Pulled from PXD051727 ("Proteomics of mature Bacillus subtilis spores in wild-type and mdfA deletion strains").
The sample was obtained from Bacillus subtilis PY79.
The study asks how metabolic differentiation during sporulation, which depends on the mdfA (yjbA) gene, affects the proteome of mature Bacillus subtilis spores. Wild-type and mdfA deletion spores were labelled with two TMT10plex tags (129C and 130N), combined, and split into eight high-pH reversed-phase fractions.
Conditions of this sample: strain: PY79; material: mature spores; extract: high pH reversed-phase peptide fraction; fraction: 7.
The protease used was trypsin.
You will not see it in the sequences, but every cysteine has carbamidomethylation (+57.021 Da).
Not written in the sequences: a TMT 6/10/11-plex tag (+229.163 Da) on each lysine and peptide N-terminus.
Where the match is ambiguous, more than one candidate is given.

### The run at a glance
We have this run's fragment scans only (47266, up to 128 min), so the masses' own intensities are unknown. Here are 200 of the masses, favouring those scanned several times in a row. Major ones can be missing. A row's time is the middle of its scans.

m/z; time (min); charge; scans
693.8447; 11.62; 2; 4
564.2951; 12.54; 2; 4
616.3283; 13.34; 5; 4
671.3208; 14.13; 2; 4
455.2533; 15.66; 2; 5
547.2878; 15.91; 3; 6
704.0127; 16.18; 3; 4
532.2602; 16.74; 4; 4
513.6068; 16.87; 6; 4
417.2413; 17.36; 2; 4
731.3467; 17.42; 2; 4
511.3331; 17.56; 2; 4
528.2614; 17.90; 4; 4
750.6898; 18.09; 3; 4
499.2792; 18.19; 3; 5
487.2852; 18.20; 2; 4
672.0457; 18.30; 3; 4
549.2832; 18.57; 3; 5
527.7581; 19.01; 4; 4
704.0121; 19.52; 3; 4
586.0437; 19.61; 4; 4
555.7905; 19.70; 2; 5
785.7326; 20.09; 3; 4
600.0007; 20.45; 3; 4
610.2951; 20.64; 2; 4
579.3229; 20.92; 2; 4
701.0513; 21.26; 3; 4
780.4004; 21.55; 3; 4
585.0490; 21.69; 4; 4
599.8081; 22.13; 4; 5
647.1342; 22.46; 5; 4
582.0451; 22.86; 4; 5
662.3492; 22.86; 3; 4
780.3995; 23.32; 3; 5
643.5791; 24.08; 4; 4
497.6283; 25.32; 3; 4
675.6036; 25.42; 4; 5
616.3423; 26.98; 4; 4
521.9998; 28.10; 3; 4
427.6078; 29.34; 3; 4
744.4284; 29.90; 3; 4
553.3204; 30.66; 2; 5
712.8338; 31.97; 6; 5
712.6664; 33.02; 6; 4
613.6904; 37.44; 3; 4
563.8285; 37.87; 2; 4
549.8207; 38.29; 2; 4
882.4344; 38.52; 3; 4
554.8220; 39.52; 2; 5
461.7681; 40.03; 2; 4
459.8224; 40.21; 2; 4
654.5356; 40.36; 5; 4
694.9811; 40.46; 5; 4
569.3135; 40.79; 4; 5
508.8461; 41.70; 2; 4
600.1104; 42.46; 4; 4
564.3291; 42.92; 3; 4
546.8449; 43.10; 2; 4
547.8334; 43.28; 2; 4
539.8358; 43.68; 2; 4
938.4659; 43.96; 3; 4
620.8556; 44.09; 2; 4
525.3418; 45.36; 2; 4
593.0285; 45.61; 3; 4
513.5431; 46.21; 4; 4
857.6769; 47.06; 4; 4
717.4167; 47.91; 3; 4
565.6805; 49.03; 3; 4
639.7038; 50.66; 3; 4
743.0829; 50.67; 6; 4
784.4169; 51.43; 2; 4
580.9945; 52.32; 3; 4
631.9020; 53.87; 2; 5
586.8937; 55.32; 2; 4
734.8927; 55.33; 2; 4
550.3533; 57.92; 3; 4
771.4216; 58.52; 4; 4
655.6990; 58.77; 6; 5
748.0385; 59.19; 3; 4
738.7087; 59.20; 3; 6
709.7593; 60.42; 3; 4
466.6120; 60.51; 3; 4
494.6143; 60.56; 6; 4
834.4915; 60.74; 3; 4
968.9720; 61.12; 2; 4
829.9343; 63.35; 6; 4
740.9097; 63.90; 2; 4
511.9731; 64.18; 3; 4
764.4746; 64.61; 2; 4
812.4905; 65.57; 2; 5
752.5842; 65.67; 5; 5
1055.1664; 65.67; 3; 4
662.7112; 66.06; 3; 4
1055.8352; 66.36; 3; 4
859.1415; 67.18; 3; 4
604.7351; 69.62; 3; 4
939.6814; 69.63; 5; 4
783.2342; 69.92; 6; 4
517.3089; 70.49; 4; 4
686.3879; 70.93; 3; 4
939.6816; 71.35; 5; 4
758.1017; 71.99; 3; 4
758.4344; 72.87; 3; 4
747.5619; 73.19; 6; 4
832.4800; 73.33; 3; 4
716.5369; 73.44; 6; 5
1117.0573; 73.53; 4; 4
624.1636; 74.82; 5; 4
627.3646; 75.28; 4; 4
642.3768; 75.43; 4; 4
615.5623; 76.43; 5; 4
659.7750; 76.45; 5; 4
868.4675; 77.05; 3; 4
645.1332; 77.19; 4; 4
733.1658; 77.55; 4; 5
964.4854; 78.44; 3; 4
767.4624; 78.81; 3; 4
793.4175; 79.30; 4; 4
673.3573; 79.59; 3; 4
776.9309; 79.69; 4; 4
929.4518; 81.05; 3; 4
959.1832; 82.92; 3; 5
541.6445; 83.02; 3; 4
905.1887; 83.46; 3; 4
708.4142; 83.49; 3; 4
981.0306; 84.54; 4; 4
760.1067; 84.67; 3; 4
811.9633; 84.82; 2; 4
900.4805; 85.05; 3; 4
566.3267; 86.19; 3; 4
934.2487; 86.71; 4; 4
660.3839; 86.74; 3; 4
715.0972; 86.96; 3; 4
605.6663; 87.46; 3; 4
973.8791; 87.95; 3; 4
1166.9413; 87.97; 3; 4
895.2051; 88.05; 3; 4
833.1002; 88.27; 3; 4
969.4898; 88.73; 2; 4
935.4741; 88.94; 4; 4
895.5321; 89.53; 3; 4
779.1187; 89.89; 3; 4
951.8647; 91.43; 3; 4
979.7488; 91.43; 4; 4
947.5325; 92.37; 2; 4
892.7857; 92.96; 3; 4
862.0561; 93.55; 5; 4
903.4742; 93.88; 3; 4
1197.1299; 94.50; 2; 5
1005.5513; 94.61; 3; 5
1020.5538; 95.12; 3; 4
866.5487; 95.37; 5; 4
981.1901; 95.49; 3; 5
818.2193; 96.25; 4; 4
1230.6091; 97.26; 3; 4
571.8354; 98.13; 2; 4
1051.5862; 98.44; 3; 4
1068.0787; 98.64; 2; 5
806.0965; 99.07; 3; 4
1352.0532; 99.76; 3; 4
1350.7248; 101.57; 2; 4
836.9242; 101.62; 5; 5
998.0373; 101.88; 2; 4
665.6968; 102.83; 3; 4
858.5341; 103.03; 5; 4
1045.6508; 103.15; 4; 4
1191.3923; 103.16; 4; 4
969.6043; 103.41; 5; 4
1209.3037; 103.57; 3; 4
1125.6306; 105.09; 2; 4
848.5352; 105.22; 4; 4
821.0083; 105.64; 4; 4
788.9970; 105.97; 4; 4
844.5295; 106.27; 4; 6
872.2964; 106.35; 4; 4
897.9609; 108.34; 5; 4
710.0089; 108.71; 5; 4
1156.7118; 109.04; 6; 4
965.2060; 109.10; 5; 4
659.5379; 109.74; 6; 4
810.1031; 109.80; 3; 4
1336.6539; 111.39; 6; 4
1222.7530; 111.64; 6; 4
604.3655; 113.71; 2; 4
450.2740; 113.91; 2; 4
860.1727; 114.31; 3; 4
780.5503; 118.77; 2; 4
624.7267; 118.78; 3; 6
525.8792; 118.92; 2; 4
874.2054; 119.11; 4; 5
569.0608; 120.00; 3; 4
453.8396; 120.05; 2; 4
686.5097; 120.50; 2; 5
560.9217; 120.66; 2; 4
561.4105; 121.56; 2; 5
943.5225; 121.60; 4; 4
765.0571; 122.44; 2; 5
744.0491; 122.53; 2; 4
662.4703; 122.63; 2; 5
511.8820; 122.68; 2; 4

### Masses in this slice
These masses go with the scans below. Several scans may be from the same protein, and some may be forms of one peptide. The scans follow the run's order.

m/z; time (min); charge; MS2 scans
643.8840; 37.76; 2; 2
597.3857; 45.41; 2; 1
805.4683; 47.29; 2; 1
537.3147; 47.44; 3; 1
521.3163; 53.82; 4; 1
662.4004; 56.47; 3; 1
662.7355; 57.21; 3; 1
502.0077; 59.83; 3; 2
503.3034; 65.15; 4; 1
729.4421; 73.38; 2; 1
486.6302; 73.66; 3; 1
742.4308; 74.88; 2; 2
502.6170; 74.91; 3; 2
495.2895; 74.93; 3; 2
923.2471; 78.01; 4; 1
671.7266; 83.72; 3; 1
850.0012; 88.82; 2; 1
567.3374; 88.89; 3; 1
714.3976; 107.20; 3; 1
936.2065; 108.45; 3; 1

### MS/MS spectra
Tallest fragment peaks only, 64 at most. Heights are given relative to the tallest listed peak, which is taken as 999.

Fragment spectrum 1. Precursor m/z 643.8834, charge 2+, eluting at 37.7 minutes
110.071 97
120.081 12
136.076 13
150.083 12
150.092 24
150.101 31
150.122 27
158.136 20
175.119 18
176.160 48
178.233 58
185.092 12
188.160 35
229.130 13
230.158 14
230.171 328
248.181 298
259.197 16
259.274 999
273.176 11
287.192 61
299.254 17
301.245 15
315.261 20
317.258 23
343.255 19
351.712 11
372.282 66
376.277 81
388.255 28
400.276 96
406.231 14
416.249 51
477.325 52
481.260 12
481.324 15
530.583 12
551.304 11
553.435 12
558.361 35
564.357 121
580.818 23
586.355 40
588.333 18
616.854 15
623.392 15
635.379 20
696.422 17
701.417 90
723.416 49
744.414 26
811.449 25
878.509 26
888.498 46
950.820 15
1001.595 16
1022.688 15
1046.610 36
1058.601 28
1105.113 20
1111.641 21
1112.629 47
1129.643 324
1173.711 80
Sequence: GLWHSTK
Probability: 99%
Protein: Uncharacterized protein YxbC (yxbC, P46327)
Peak assignments: [(110.071, "imm(H)"), (230.171, "cleaved tag"), (259.197, "a1"), (287.192, "b1"), (372.282, "a2"), (376.277, "y1"), (400.276, "b2"), (477.325, "y2"), (558.361, "a3"), (564.357, "y3"), (586.355, "b3"), (635.379, "p-NH3²⁺"), (701.417, "y4"), (723.416, "b4")]

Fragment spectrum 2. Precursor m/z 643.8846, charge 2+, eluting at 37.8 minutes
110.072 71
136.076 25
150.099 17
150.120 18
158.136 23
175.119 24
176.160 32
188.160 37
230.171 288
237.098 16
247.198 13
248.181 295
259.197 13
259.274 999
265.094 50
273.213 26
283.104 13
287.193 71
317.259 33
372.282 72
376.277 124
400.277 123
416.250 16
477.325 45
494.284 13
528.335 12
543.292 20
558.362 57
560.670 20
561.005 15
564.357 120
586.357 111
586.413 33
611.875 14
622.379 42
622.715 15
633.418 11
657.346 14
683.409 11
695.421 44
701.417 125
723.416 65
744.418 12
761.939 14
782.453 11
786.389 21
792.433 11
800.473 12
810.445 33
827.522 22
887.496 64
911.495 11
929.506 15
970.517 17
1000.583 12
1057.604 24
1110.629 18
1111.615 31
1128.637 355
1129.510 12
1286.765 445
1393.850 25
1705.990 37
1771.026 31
The same precursor as scan 1 and at about the same time. Recurring here: scan 1's b1, b2, b3, b4, y1, y2, y3 and y4.
Sequence: GLWHSTK
Probability: 99%
Protein: Uncharacterized protein YxbC (yxbC, P46327)
Peak assignments: [(110.072, "imm(H)"), (230.171, "cleaved tag"), (259.197, "a1"), (287.193, "b1"), (372.282, "a2"), (376.277, "y1"), (400.277, "b2"), (477.325, "y2"), (558.362, "a3"), (564.357, "y3"), (586.357, "b3"), (683.409, "y4-H2O"), (695.421, "a4"), (701.417, "y4"), (723.416, "b4"), (782.453, "a5"), (792.433, "b5-H2O"), (810.445, "b5"), (887.496, "y5"), (911.495, "b6"), (1000.583, "y6"), (1286.765, "p")]

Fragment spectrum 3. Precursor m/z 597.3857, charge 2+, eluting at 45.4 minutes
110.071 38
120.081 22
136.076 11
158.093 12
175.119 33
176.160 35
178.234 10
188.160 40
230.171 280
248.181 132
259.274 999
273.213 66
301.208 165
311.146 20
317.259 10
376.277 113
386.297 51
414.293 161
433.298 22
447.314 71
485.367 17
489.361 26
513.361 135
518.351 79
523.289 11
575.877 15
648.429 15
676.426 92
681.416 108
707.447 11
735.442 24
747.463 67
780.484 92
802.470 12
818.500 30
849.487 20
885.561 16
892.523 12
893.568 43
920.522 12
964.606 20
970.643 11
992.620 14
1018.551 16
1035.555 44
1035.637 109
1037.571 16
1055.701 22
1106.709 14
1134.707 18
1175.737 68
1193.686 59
Sequence: AIVYAAK
Probability: 90%
Also possible: ALVYAAK, probability 10%
Mass alone cannot separate the I and L versions.
Protein: Uncharacterized protein YxbC (yxbC, P46327)
Peak assignments (first sequence): [(136.076, "imm(Y)"), (230.171, "cleaved tag"), (273.213, "a1"), (301.208, "b1"), (376.277, "y1"), (386.297, "a2"), (414.293, "b2"), (447.314, "y2"), (485.367, "a3"), (513.361, "b3"), (518.351, "y3"), (648.429, "a4"), (676.426, "b4"), (681.416, "y4"), (747.463, "b5"), (780.484, "y5"), (818.500, "b6"), (893.568, "y6")]

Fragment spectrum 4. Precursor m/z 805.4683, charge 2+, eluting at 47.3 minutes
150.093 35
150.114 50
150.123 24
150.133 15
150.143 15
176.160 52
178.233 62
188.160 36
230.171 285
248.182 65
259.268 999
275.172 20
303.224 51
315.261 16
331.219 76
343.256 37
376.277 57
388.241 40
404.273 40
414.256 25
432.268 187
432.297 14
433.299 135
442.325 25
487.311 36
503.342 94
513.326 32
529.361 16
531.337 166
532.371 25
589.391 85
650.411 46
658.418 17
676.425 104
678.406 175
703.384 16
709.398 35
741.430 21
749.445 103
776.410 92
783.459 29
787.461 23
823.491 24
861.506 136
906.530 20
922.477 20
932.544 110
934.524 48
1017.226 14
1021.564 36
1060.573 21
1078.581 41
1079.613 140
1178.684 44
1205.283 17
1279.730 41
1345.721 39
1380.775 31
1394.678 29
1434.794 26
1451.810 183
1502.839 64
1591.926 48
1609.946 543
Sequence: TTVFAGQSGVGK
Probability: 99%
Protein: Small ribosomal subunit biogenesis GTPase RsgA (rsgA, O34530)
Peak assignments: [(230.171, "cleaved tag"), (303.224, "a1"), (331.219, "b1"), (376.277, "y1"), (404.273, "a2"), (414.256, "b2-H2O"), (432.268, "b2"), (433.299, "y2"), (503.342, "a3"), (513.326, "b3-H2O"), (531.337, "b3"), (532.371, "y3"), (589.391, "y4"), (650.411, "a4"), (658.418, "y5-H2O"), (676.425, "y5"), (678.406, "b4"), (749.445, "b5"), (787.461, "y6-NH3"), (861.506, "y7"), (906.530, "a7"), (932.544, "y8"), (934.524, "b7"), (1021.564, "b8"), (1060.573, "b9-H2O"), (1078.581, "b9"), (1079.613, "y9"), (1178.684, "y10"), (1279.730, "y11"), (1609.946, "p")]

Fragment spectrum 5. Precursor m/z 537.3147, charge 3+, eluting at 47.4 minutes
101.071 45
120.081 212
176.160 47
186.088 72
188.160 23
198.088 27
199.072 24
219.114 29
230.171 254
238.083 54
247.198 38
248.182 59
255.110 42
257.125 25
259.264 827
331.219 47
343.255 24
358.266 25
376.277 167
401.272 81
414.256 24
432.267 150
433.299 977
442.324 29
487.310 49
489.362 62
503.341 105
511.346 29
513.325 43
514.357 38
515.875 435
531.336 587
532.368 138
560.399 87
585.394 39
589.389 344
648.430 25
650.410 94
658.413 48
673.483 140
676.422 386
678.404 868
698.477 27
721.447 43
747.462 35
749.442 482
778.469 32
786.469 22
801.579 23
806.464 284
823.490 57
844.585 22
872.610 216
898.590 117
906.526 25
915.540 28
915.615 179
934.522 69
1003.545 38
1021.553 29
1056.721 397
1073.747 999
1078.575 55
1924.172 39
The same neutral mass as scan 4, at another charge and at about the same time. Recurring here: that scan's b7, b8, b9, y1, y2, y3, y4 and y5.
Sequence: TTVFAGQSGVGK
Probability: 99%
Protein: Small ribosomal subunit biogenesis GTPase RsgA (rsgA, O34530)
Peak assignments: [(101.071, "imm(Q)"), (120.081, "imm(F)"), (186.088, "int GQ"), (219.114, "int FA"), (230.171, "cleaved tag"), (257.125, "int AGQ"), (331.219, "b1"), (358.266, "y1-H2O"), (376.277, "y1"), (414.256, "b2-H2O"), (432.267, "b2"), (433.299, "y2"), (503.341, "a3"), (513.325, "b3-H2O"), (514.357, "y3-H2O"), (531.336, "b3"), (532.368, "y3"), (589.389, "y4"), (650.410, "a4"), (658.413, "y5-H2O"), (676.422, "y5"), (678.404, "b4"), (721.447, "a5"), (749.442, "b5"), (778.469, "a6"), (786.469, "y6-H2O"), (806.464, "b6"), (906.526, "a7"), (934.522, "b7"), (1003.545, "b8-H2O"), (1021.553, "b8"), (1078.575, "b9")]

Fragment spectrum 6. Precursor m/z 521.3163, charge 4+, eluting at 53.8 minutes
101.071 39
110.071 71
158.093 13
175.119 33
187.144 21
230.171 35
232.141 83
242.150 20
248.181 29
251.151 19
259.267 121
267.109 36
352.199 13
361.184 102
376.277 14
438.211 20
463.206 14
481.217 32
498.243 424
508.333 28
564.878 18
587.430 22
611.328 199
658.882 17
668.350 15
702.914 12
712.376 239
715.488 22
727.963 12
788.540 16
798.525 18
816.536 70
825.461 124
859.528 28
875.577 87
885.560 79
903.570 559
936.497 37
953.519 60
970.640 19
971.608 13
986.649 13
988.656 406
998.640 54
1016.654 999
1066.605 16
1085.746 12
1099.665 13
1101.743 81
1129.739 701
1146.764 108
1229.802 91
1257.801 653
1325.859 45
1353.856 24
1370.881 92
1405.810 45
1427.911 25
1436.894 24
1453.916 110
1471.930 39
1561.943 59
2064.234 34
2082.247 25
Sequence: KQTSIIQLTIHEGR
Probability: 99%
Protein: Ribosomal large subunit pseudouridine synthase B (rluB, P35159)
Peak assignments: [(101.071, "imm(Q)"), (110.071, "imm(H)"), (158.093, "y1-NH3"), (175.119, "y1"), (230.171, "cleaved tag"), (232.141, "y2"), (242.150, "int IQ"), (251.151, "int IH"), (267.109, "int HE"), (352.199, "int TIH"), (361.184, "y3"), (481.217, "y4-NH3"), (498.243, "y4"), (587.430, "b1"), (611.328, "y5"), (712.376, "y6"), (715.488, "b2"), (788.540, "a3"), (798.525, "b3-H2O"), (816.536, "b3"), (825.461, "y7"), (875.577, "a4"), (885.560, "b4-H2O"), (903.570, "b4"), (936.497, "y8-NH3"), (953.519, "y8"), (988.656, "a5"), (998.640, "b5-H2O"), (1016.654, "b5"), (1066.605, "y9"), (1101.743, "a6"), (1129.739, "b6"), (1229.802, "a7"), (1257.801, "b7"), (1353.856, "b8-NH3"), (1370.881, "b8"), (1453.916, "b9-H2O"), (1471.930, "b9"), (2082.247, "p")]

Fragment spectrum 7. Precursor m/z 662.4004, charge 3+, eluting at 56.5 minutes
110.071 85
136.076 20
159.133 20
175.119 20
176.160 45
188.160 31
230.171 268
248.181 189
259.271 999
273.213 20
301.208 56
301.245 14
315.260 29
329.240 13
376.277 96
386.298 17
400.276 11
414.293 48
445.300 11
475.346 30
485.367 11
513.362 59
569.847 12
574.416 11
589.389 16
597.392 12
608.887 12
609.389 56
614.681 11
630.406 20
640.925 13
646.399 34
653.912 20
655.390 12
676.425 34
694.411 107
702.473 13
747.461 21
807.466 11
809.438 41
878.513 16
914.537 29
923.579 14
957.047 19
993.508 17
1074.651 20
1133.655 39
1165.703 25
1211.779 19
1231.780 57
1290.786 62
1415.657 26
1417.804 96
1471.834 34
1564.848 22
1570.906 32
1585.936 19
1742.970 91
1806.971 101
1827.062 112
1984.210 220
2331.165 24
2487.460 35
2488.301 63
Sequence: AIVYAAKN(deam)GGGFK with an M+1 precursor
Probability: 85%
Protein: Uncharacterized protein YxbC (yxbC, P46327)
Peak assignments: [(136.076, "imm(Y)"), (230.171, "cleaved tag"), (273.213, "a1"), (301.208, "b1"), (376.277, "y1"), (386.298, "a2"), (414.293, "b2"), (485.367, "a3"), (513.362, "b3"), (676.425, "b4"), (694.411, "y5"), (747.461, "b5"), (809.438, "y6"), (1290.786, "b8"), (1471.834, "y10"), (1570.906, "y11")]

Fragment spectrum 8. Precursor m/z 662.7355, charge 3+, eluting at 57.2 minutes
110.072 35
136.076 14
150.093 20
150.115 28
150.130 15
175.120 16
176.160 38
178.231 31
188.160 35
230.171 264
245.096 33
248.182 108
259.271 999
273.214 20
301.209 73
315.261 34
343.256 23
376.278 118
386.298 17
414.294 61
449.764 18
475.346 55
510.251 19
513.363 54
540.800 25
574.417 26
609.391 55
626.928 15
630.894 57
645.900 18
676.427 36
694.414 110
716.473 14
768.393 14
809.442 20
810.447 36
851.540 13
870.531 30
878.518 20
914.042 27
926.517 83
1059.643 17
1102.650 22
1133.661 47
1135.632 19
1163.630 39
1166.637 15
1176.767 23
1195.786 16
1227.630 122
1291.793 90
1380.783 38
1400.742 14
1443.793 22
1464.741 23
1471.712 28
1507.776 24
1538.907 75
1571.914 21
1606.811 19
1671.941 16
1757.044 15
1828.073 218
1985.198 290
Sequence: AIVYAAKN(deam)GGGFK with an M+2 precursor
Probability: 65%
Protein: Uncharacterized protein YxbC (yxbC, P46327), if the peptide is right
Peak assignments: [(136.076, "imm(Y)"), (230.171, "cleaved tag"), (273.214, "a1"), (301.209, "b1"), (376.278, "y1"), (386.298, "a2"), (414.294, "b2"), (513.363, "b3"), (645.900, "b8²⁺"), (676.427, "b4"), (694.414, "y5"), (809.442, "y6"), (810.447, "y6 M+1")]

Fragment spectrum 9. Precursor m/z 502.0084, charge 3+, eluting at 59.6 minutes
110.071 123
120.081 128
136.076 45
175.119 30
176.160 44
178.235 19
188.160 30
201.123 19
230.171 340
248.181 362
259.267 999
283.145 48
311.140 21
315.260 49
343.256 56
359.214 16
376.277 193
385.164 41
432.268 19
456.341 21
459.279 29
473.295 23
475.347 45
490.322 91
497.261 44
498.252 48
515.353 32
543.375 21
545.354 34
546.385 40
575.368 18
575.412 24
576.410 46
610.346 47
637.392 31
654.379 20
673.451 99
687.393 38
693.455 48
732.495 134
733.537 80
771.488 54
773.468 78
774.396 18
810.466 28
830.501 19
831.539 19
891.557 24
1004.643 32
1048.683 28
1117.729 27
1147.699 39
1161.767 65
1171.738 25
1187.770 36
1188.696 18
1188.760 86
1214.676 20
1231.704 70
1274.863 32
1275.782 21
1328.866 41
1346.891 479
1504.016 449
Sequence: LLSLDKK
Probability: 90%
Protein: Ribosomal large subunit pseudouridine synthase B (rluB, P35159)
Peak assignments: [(230.171, "cleaved tag"), (315.260, "a1"), (343.256, "b1"), (376.277, "y1"), (456.341, "b2"), (543.375, "b3"), (733.537, "y2"), (771.488, "b5"), (831.539, "y3-NH3"), (1048.683, "y5"), (1161.767, "y6"), (1504.016, "p")]

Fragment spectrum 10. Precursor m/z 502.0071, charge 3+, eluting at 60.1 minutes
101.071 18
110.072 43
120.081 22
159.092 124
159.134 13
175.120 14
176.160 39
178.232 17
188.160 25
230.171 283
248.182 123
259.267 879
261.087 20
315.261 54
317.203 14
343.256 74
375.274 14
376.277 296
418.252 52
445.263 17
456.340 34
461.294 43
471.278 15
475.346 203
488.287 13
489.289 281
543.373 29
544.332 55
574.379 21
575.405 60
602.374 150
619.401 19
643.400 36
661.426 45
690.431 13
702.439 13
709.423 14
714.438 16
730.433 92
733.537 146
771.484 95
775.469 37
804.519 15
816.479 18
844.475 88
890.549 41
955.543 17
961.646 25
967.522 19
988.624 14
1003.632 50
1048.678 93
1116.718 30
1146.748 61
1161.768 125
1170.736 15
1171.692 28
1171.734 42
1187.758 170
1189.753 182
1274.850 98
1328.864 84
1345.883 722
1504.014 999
Same precursor as scan 9. Shared peaks include scan 9's b1, b2, b3, b5, y1, y2, y5 and y6.
Sequence: LLSLDKK
Probability: 90%
Protein: Ribosomal large subunit pseudouridine synthase B (rluB, P35159)
Peak assignments: [(230.171, "cleaved tag"), (315.261, "a1"), (343.256, "b1"), (376.277, "y1"), (456.340, "b2"), (543.373, "b3"), (733.537, "y2"), (771.484, "b5"), (961.646, "y4"), (1048.678, "y5"), (1161.768, "y6"), (1504.014, "p")]
Probably mixed in: STAIQNWVK (3+, m/z 502.30): b2 418.252, y2 475.346, b3 489.289, b4 602.374, y3 661.426, b5 730.433, y4 775.469, b6 844.475

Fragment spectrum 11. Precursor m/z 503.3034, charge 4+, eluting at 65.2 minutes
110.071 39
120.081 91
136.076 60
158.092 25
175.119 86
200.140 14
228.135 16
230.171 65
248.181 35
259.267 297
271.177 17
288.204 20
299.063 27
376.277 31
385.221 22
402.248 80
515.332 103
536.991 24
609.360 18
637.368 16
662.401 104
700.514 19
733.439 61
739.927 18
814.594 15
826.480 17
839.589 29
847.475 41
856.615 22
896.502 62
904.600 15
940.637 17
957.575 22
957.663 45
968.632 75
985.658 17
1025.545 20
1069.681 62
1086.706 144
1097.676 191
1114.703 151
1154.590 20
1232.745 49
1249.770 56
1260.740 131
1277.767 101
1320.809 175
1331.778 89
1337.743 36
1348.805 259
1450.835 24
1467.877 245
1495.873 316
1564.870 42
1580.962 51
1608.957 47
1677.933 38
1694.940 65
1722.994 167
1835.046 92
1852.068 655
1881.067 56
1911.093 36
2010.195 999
Sequence: LKREEYAFLNLR
Probability: 99%
Protein: Ribosomal large subunit pseudouridine synthase B (rluB, P35159)
Peak assignments: [(120.081, "imm(F)"), (136.076, "imm(Y)"), (158.092, "y1-NH3"), (175.119, "y1"), (200.140, "int LN-CO"), (228.135, "int LN"), (230.171, "cleaved tag"), (271.177, "y2-NH3"), (288.204, "y2"), (385.221, "y3-NH3"), (402.248, "y3"), (515.332, "y4"), (536.991, "b9³⁺"), (662.401, "y5"), (700.514, "b2"), (733.439, "y6"), (739.927, "b8-NH3²⁺"), (839.589, "b3-NH3"), (856.615, "b3"), (896.502, "y7"), (957.663, "a4"), (968.632, "b4-NH3"), (985.658, "b4"), (1025.545, "y8"), (1086.706, "a5"), (1097.676, "b5-NH3"), (1114.703, "b5"), (1154.590, "y9"), (1249.770, "a6"), (1260.740, "b6-NH3"), (1277.767, "b6"), (1320.809, "a7"), (1331.778, "b7-NH3"), (1348.805, "b7"), (1467.877, "a8"), (1495.873, "b8"), (1580.962, "a9"), (1608.957, "b9"), (1722.994, "b10"), (2010.195, "p")]

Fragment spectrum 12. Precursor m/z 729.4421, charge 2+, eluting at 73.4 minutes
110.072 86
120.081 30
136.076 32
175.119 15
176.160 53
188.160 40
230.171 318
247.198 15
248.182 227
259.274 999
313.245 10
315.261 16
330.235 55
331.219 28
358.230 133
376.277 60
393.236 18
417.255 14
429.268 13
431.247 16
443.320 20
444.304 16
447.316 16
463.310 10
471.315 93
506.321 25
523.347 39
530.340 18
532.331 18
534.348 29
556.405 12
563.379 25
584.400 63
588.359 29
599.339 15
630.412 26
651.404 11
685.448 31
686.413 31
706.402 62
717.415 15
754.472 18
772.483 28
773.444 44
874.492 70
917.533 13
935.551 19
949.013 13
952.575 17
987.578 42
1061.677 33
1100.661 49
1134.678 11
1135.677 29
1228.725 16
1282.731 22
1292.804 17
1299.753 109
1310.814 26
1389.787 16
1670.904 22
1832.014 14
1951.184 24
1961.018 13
Sequence: QLLTSYKF
Probability: 99%
Protein: Uncharacterized protein YxbC (yxbC, P46327)
Peak assignments: [(120.081, "imm(F)"), (136.076, "imm(Y)"), (230.171, "cleaved tag"), (330.235, "a1"), (358.230, "b1"), (443.320, "a2"), (471.315, "b2"), (506.321, "y2-NH3"), (523.347, "y2"), (556.405, "a3"), (584.400, "b3"), (685.448, "b4"), (686.413, "y3"), (754.472, "b5-H2O"), (772.483, "b5"), (773.444, "y4"), (874.492, "y5"), (917.533, "b6-H2O"), (935.551, "b6"), (987.578, "y6"), (1100.661, "y7"), (1292.804, "b7")]

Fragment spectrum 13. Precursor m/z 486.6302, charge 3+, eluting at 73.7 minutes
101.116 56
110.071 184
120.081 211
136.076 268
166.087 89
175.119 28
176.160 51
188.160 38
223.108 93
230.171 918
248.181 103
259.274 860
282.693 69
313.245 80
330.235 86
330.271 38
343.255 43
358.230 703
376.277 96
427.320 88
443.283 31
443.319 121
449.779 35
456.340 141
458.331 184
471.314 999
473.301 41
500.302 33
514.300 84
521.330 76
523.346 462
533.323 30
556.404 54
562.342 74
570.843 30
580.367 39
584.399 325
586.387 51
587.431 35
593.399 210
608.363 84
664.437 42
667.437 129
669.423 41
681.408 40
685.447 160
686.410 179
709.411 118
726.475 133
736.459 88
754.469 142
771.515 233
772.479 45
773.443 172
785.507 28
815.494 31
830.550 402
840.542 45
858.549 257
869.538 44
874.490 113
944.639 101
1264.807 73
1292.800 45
The same neutral mass as scan 12, at another charge and at about the same time. Recurring here: scan 12's b3, b4, b5, b7, y2, y3, y4 and y5.
Sequence: QLLTSYKF
Probability: 99%
Protein: Uncharacterized protein YxbC (yxbC, P46327)
Peak assignments: [(120.081, "imm(F)"), (136.076, "imm(Y)"), (166.087, "y1"), (230.171, "cleaved tag"), (330.235, "a1"), (358.230, "b1"), (443.319, "a2"), (471.314, "b2"), (521.330, "int YK"), (523.346, "y2"), (556.404, "a3"), (584.399, "b3"), (608.363, "int SYK"), (667.437, "b4-H2O"), (685.447, "b4"), (686.410, "y3"), (709.411, "int TSYK"), (754.469, "b5-H2O"), (772.479, "b5"), (773.443, "y4"), (874.490, "y5"), (1264.807, "a7"), (1292.800, "b7")]

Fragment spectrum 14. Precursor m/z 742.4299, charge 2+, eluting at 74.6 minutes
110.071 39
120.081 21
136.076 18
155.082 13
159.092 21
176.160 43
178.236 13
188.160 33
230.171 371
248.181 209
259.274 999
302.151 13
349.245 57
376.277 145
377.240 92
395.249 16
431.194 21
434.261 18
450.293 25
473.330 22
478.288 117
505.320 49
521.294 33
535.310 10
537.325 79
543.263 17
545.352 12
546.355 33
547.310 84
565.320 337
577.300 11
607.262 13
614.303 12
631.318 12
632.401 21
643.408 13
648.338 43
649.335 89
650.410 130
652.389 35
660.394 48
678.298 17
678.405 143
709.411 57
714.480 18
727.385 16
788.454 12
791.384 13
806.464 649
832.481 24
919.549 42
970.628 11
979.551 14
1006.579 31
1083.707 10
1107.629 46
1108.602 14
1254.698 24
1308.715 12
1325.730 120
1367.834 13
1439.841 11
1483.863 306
Sequence: FTSIPGFEK
Probability: 99%
Protein: Uncharacterized protein YxbC (yxbC, P46327)
Peak assignments: [(120.081, "imm(F)"), (155.082, "int PG"), (230.171, "cleaved tag"), (302.151, "int PGF"), (349.245, "a1"), (376.277, "y1"), (377.240, "b1"), (431.194, "int PGFE"), (450.293, "a2"), (478.288, "b2"), (505.320, "y2"), (537.325, "a3"), (547.310, "b3-H2O"), (565.320, "b3"), (650.410, "a4"), (652.389, "y3"), (660.394, "b4-H2O"), (678.405, "b4"), (709.411, "y4"), (788.454, "y5-H2O"), (806.464, "y5"), (832.481, "b6"), (919.549, "y6"), (979.551, "b7"), (1006.579, "y7"), (1107.629, "y8"), (1108.602, "b8"), (1483.863, "p")]

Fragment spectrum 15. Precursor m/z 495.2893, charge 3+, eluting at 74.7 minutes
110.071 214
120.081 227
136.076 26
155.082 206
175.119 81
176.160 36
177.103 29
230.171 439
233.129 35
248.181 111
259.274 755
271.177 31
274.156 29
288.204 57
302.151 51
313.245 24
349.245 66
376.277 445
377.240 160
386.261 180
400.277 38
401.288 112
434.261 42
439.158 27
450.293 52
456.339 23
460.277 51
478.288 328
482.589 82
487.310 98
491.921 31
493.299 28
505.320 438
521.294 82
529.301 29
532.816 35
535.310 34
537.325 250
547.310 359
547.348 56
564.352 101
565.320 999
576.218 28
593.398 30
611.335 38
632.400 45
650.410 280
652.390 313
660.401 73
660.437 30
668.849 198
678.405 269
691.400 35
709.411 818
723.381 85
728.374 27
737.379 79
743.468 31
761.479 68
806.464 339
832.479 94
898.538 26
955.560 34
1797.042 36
The same neutral mass as scan 14, at another charge and at about the same time. Shared peaks include scan 14's b3, b4, b6, y1, y2, y3, y4 and y5.
Sequence: FTSIPGFEK
Probability: 99%
Protein: Uncharacterized protein YxbC (yxbC, P46327)
Peak assignments: [(120.081, "imm(F)"), (155.082, "int PG"), (230.171, "cleaved tag"), (302.151, "int PGF"), (349.245, "a1"), (376.277, "y1"), (377.240, "b1"), (450.293, "a2"), (460.277, "y6²⁺"), (478.288, "b2"), (487.310, "y2-H2O"), (505.320, "y2"), (537.325, "a3"), (547.310, "b3-H2O"), (565.320, "b3"), (650.410, "a4"), (652.390, "y3"), (660.401, "b4-H2O"), (678.405, "b4"), (691.400, "y4-H2O"), (709.411, "y4"), (806.464, "y5"), (832.479, "b6")]
Probably mixed in: GLFITHGHEDHIGGIPYLLR (5+, m/z 495.68): y1 175.119, y2 288.204, b2 400.277, y3 401.288, b3 547.348, y4 564.352, b5 761.479, b6 898.538, b7 955.560

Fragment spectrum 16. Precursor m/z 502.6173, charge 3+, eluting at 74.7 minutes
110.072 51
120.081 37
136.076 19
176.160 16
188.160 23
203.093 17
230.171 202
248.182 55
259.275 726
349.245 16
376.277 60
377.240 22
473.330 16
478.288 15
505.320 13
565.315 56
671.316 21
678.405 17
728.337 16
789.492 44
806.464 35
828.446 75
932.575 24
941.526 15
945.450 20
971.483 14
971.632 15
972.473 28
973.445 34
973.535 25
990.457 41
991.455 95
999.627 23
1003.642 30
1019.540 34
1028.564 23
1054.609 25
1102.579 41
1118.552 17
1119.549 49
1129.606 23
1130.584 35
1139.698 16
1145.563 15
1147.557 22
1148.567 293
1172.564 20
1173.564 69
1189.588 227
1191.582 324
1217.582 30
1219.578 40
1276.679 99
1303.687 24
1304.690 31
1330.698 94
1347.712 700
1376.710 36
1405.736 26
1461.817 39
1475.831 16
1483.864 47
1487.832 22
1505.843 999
Sequence: FTSIPGFEK and a sodium ion in place of a proton (+21.982 Da), position not fixed by the fragments
Probability: 40%
Protein: Uncharacterized protein YxbC (yxbC, P46327), if the peptide is right
Peak assignments: [(120.081, "imm(F)"), (230.171, "cleaved tag"), (349.245, "a1"), (376.277, "y1"), (377.240, "b1"), (478.288, "b2"), (565.315, "b3"), (678.405, "b4"), (828.446, "y5"), (941.526, "y6"), (1028.564, "y7"), (1129.606, "y8"), (1505.843, "p")]

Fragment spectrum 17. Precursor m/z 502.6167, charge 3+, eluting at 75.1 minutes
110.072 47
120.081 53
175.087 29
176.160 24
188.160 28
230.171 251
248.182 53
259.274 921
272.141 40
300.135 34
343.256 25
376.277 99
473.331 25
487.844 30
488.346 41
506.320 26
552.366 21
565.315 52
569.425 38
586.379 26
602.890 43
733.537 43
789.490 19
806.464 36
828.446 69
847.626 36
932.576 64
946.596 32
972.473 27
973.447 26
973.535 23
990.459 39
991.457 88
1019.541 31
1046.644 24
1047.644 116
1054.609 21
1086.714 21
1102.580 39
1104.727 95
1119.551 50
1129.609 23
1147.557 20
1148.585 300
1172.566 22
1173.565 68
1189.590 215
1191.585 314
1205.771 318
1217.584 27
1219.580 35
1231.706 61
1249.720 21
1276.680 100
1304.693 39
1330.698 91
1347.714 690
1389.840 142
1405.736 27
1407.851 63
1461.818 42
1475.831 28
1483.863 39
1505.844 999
Sequence: unidentified

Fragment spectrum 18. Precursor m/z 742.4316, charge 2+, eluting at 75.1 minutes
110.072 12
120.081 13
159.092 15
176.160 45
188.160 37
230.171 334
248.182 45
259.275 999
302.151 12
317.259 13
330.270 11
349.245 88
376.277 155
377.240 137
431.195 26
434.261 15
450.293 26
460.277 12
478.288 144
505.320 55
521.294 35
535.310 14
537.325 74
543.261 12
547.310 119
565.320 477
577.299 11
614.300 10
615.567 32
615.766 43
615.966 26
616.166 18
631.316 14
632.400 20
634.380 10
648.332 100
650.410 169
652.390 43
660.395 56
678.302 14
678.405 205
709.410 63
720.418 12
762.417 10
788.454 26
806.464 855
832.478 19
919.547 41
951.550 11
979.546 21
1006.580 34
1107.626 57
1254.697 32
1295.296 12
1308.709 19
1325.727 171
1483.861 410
The same neutral mass as scan 15, in a different charge state and at about the same time. Recurring here: that scan's b4, b6, y1, y2, y3, y4, y5 and y6²⁺.
Sequence: FTSIPGFEK
Probability: 99%
Protein: Uncharacterized protein YxbC (yxbC, P46327)
Peak assignments: [(120.081, "imm(F)"), (230.171, "cleaved tag"), (302.151, "int PGF"), (349.245, "a1"), (376.277, "y1"), (377.240, "b1"), (431.195, "int PGFE"), (450.293, "a2"), (460.277, "y6²⁺"), (478.288, "b2"), (505.320, "y2"), (537.325, "a3"), (547.310, "b3-H2O"), (565.320, "b3"), (634.380, "y3-H2O"), (650.410, "a4"), (652.390, "y3"), (660.395, "b4-H2O"), (678.405, "b4"), (709.410, "y4"), (788.454, "y5-H2O"), (806.464, "y5"), (832.478, "b6"), (919.547, "y6"), (951.550, "a7"), (979.546, "b7"), (1006.580, "y7"), (1107.626, "y8"), (1483.861, "p")]

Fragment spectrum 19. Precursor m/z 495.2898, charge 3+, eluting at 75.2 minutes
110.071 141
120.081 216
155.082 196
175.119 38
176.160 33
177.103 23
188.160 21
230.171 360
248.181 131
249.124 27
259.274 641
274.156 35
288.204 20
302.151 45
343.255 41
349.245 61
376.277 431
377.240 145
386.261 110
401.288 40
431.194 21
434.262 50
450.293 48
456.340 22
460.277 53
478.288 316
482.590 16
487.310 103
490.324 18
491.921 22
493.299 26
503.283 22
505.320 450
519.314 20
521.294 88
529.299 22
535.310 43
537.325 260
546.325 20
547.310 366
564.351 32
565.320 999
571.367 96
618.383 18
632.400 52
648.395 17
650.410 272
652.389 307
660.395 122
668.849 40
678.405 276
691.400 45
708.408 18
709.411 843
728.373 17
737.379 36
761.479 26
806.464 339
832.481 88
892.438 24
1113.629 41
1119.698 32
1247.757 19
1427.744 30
Same neutral mass as scan 18, in a different charge state and at about the same time. Recurring here: scan 18's b4, b6, y1, y2, y3, y4, y5 and y6²⁺.
Sequence: FTSIPGFEK
Probability: 99%
Protein: Uncharacterized protein YxbC (yxbC, P46327)
Peak assignments: [(120.081, "imm(F)"), (155.082, "int PG"), (230.171, "cleaved tag"), (302.151, "int PGF"), (349.245, "a1"), (376.277, "y1"), (377.240, "b1"), (431.194, "int PGFE"), (450.293, "a2"), (460.277, "y6²⁺"), (478.288, "b2"), (487.310, "y2-H2O"), (505.320, "y2"), (537.325, "a3"), (547.310, "b3-H2O"), (565.320, "b3"), (650.410, "a4"), (652.389, "y3"), (660.395, "b4-H2O"), (678.405, "b4"), (691.400, "y4-H2O"), (709.411, "y4"), (806.464, "y5"), (832.481, "b6")]

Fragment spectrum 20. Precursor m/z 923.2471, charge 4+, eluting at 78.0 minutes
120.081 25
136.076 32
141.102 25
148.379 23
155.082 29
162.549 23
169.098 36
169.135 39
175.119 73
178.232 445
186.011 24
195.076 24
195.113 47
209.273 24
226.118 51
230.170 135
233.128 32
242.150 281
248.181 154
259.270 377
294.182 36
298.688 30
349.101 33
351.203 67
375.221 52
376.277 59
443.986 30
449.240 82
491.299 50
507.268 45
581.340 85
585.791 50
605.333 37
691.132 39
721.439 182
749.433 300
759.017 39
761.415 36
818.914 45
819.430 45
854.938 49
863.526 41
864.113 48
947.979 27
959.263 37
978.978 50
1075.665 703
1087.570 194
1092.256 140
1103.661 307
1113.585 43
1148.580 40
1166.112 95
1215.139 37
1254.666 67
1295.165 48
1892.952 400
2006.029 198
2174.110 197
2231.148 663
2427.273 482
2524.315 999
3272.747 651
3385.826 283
Sequence: none found

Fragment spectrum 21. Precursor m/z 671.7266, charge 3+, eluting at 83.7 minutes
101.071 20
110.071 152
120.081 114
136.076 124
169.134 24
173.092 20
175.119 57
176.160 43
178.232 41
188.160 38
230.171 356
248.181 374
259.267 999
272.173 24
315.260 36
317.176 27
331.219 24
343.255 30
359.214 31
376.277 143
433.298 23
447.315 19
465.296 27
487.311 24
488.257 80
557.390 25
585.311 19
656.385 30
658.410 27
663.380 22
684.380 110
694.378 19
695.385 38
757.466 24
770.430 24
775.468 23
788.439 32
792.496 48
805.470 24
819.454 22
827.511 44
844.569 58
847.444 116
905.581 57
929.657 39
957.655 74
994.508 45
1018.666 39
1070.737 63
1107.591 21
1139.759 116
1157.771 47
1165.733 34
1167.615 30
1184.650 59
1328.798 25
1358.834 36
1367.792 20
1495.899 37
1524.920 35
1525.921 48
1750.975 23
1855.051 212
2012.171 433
Sequence: EEPVYFLLYKPR with an M+1 precursor
Probability: 99%
Protein: Ribosomal large subunit pseudouridine synthase B (rluB, P35159)
Peak assignments: [(120.081, "imm(F)"), (136.076, "imm(Y)"), (175.119, "y1"), (230.171, "cleaved tag"), (272.173, "y2"), (331.219, "a1"), (359.214, "b1"), (488.257, "b2"), (585.311, "b3"), (656.385, "y8-NH3²⁺"), (684.380, "b4"), (775.468, "y4-NH3"), (792.496, "y4"), (819.454, "a5"), (847.444, "b5"), (905.581, "y5"), (994.508, "b6"), (1018.666, "y6"), (1107.591, "b7"), (1165.733, "y7"), (1328.798, "y8"), (1524.920, "y10"), (1525.921, "y10 M+1"), (2012.171, "p")]

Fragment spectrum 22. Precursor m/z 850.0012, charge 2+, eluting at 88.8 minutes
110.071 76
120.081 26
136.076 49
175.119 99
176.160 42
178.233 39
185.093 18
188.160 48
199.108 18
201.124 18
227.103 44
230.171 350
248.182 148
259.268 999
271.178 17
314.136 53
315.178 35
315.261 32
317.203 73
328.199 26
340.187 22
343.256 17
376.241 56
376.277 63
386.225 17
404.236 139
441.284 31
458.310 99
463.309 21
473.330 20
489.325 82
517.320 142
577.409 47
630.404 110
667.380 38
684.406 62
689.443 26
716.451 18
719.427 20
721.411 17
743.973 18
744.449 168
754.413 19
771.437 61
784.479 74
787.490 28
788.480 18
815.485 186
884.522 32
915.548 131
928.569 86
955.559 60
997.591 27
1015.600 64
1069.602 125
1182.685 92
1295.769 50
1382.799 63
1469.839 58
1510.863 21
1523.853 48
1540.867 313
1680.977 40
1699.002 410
Sequence: SSLLNAISPELGLR
Probability: 99%
Protein: Small ribosomal subunit biogenesis GTPase RsgA (rsgA, O34530)
Peak assignments: [(175.119, "y1"), (230.171, "cleaved tag"), (271.178, "y2-NH3"), (314.136, "int SPE"), (317.203, "b1"), (328.199, "y3-NH3"), (340.187, "int PEL"), (376.241, "a2"), (386.225, "y7²⁺"), (404.236, "b2"), (441.284, "y4-NH3"), (458.310, "y4"), (489.325, "a3"), (517.320, "b3"), (630.404, "b4"), (667.380, "y6-NH3"), (684.406, "y6"), (716.451, "a5"), (744.449, "b5"), (754.413, "y7-NH3"), (771.437, "y7"), (787.490, "a6"), (815.485, "b6"), (884.522, "y8"), (928.569, "b7"), (955.559, "y9"), (997.591, "b8-H2O"), (1015.600, "b8"), (1069.602, "y10"), (1182.685, "y11"), (1295.769, "y12"), (1382.799, "y13"), (1699.002, "p")]

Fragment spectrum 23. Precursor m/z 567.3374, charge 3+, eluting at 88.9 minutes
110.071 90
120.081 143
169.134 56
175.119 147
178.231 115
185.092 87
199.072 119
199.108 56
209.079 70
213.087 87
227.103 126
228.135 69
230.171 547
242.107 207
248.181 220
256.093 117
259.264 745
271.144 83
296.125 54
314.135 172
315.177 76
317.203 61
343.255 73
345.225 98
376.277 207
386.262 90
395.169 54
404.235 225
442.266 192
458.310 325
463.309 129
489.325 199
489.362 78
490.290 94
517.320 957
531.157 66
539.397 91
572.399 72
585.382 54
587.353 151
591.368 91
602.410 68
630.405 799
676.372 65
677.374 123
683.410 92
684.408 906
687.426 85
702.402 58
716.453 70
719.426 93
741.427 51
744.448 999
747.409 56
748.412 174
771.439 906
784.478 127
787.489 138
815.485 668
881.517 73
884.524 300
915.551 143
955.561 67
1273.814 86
Sequence: SSLLNAISPELGLR with an M+1 precursor
Probability: 99%
Protein: Small ribosomal subunit biogenesis GTPase RsgA (rsgA, O34530)
Peak assignments: [(175.119, "y1"), (185.092, "int SP"), (199.108, "int PE-CO"), (227.103, "int PE"), (228.135, "int LN"), (230.171, "cleaved tag"), (296.125, "int SPE-H2O"), (314.135, "int SPE"), (317.203, "b1"), (345.225, "y3"), (404.235, "b2"), (458.310, "y4"), (489.325, "a3"), (517.320, "b3"), (587.353, "y5"), (602.410, "a4"), (630.405, "b4"), (684.408, "y6"), (716.453, "a5"), (744.448, "b5"), (771.439, "y7"), (787.489, "a6"), (815.485, "b6"), (884.524, "y8"), (955.561, "y9")]

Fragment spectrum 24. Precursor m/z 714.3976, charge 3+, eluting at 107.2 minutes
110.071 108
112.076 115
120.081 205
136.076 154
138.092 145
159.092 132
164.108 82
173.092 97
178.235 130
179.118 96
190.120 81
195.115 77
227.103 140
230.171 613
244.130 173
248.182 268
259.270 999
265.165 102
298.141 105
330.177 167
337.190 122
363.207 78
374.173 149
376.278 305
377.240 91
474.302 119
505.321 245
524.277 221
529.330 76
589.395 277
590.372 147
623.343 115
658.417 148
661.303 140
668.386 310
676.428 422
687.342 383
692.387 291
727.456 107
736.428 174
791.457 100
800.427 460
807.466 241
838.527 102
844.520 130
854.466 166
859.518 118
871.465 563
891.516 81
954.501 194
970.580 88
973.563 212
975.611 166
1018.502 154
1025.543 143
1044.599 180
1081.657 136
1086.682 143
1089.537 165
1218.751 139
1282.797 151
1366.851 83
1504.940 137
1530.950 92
Sequence: FLVSPAEALEWYEK with an M+1 precursor
Probability: 99%
Protein: Uncharacterized protein YxbC (yxbC, P46327)
Peak assignments: [(120.081, "imm(F)"), (136.076, "imm(Y)"), (159.092, "imm(W)"), (230.171, "cleaved tag"), (298.141, "int PAE"), (376.278, "y1"), (377.240, "b1"), (505.321, "y2"), (589.395, "b3"), (658.417, "b4-H2O"), (668.386, "y3"), (676.428, "b4"), (844.520, "b6"), (854.466, "y4"), (973.563, "b7"), (1044.599, "b8")]

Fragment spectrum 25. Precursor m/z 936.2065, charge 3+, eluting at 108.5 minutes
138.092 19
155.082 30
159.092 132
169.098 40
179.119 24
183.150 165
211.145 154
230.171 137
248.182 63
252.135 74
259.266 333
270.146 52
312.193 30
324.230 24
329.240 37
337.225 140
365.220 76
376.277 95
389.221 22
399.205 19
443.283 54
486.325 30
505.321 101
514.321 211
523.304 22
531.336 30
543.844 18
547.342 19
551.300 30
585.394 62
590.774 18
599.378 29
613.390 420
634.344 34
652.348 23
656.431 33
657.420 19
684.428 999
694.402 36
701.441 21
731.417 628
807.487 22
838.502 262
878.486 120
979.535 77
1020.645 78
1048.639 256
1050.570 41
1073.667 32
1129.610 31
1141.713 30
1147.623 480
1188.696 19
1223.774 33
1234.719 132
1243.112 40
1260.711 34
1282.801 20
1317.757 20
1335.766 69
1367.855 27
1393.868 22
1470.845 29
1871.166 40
Sequence: none found

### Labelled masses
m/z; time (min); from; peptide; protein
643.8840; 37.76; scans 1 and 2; GLWHSTK; yxbC
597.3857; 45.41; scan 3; AIVYAAK; yxbC
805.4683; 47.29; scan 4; TTVFAGQSGVGK; rsgA
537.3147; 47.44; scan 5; TTVFAGQSGVGK; rsgA
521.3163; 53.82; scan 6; KQTSIIQLTIHEGR; rluB
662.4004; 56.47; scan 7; AIVYAAKN(deam)GGGFK with an M+1 precursor; yxbC
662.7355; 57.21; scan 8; AIVYAAKN(deam)GGGFK with an M+2 precursor (uncertain); yxbC, if the peptide is right
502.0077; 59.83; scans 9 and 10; LLSLDKK; rluB
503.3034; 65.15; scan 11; LKREEYAFLNLR; rluB
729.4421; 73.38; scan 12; QLLTSYKF; yxbC
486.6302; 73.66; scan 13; QLLTSYKF; yxbC
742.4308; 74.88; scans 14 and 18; FTSIPGFEK; yxbC
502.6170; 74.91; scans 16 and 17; FTSIPGFEK, carrying a sodium ion in place of a proton (+21.982 Da) at an undetermined site (only a guess); yxbC, if the peptide is right
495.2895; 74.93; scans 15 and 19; FTSIPGFEK; yxbC
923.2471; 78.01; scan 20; no label; -
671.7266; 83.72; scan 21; EEPVYFLLYKPR with an M+1 precursor; rluB
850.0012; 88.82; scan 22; SSLLNAISPELGLR; rsgA
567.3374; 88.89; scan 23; SSLLNAISPELGLR with an M+1 precursor; rsgA
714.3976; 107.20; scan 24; FLVSPAEALEWYEK with an M+1 precursor; yxbC
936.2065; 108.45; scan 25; no label; -

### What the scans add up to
- Scans 1, 2, 3, 7, 12, 13, 14, 15, 18, 19 and 24: 6 peptides of Uncharacterized protein YxbC (yxbC, P46327). These scans cover residues 40-48, 81-94, 131-143, 221-227 and 323-330 of its 330 residues. Scans 8 and 16 may belong here too.
- Scans 4, 5, 22 and 23: 2 peptides of Small ribosomal subunit biogenesis GTPase RsgA (rsgA, O34530). These scans cover residues 166-191 of its 298 residues.
- Scans 6, 9, 10, 11 and 21: 4 peptides of Ribosomal large subunit pseudouridine synthase B (rluB, P35159). These scans cover residues 58-69, 166-186 and 204-215 of its 244 residues.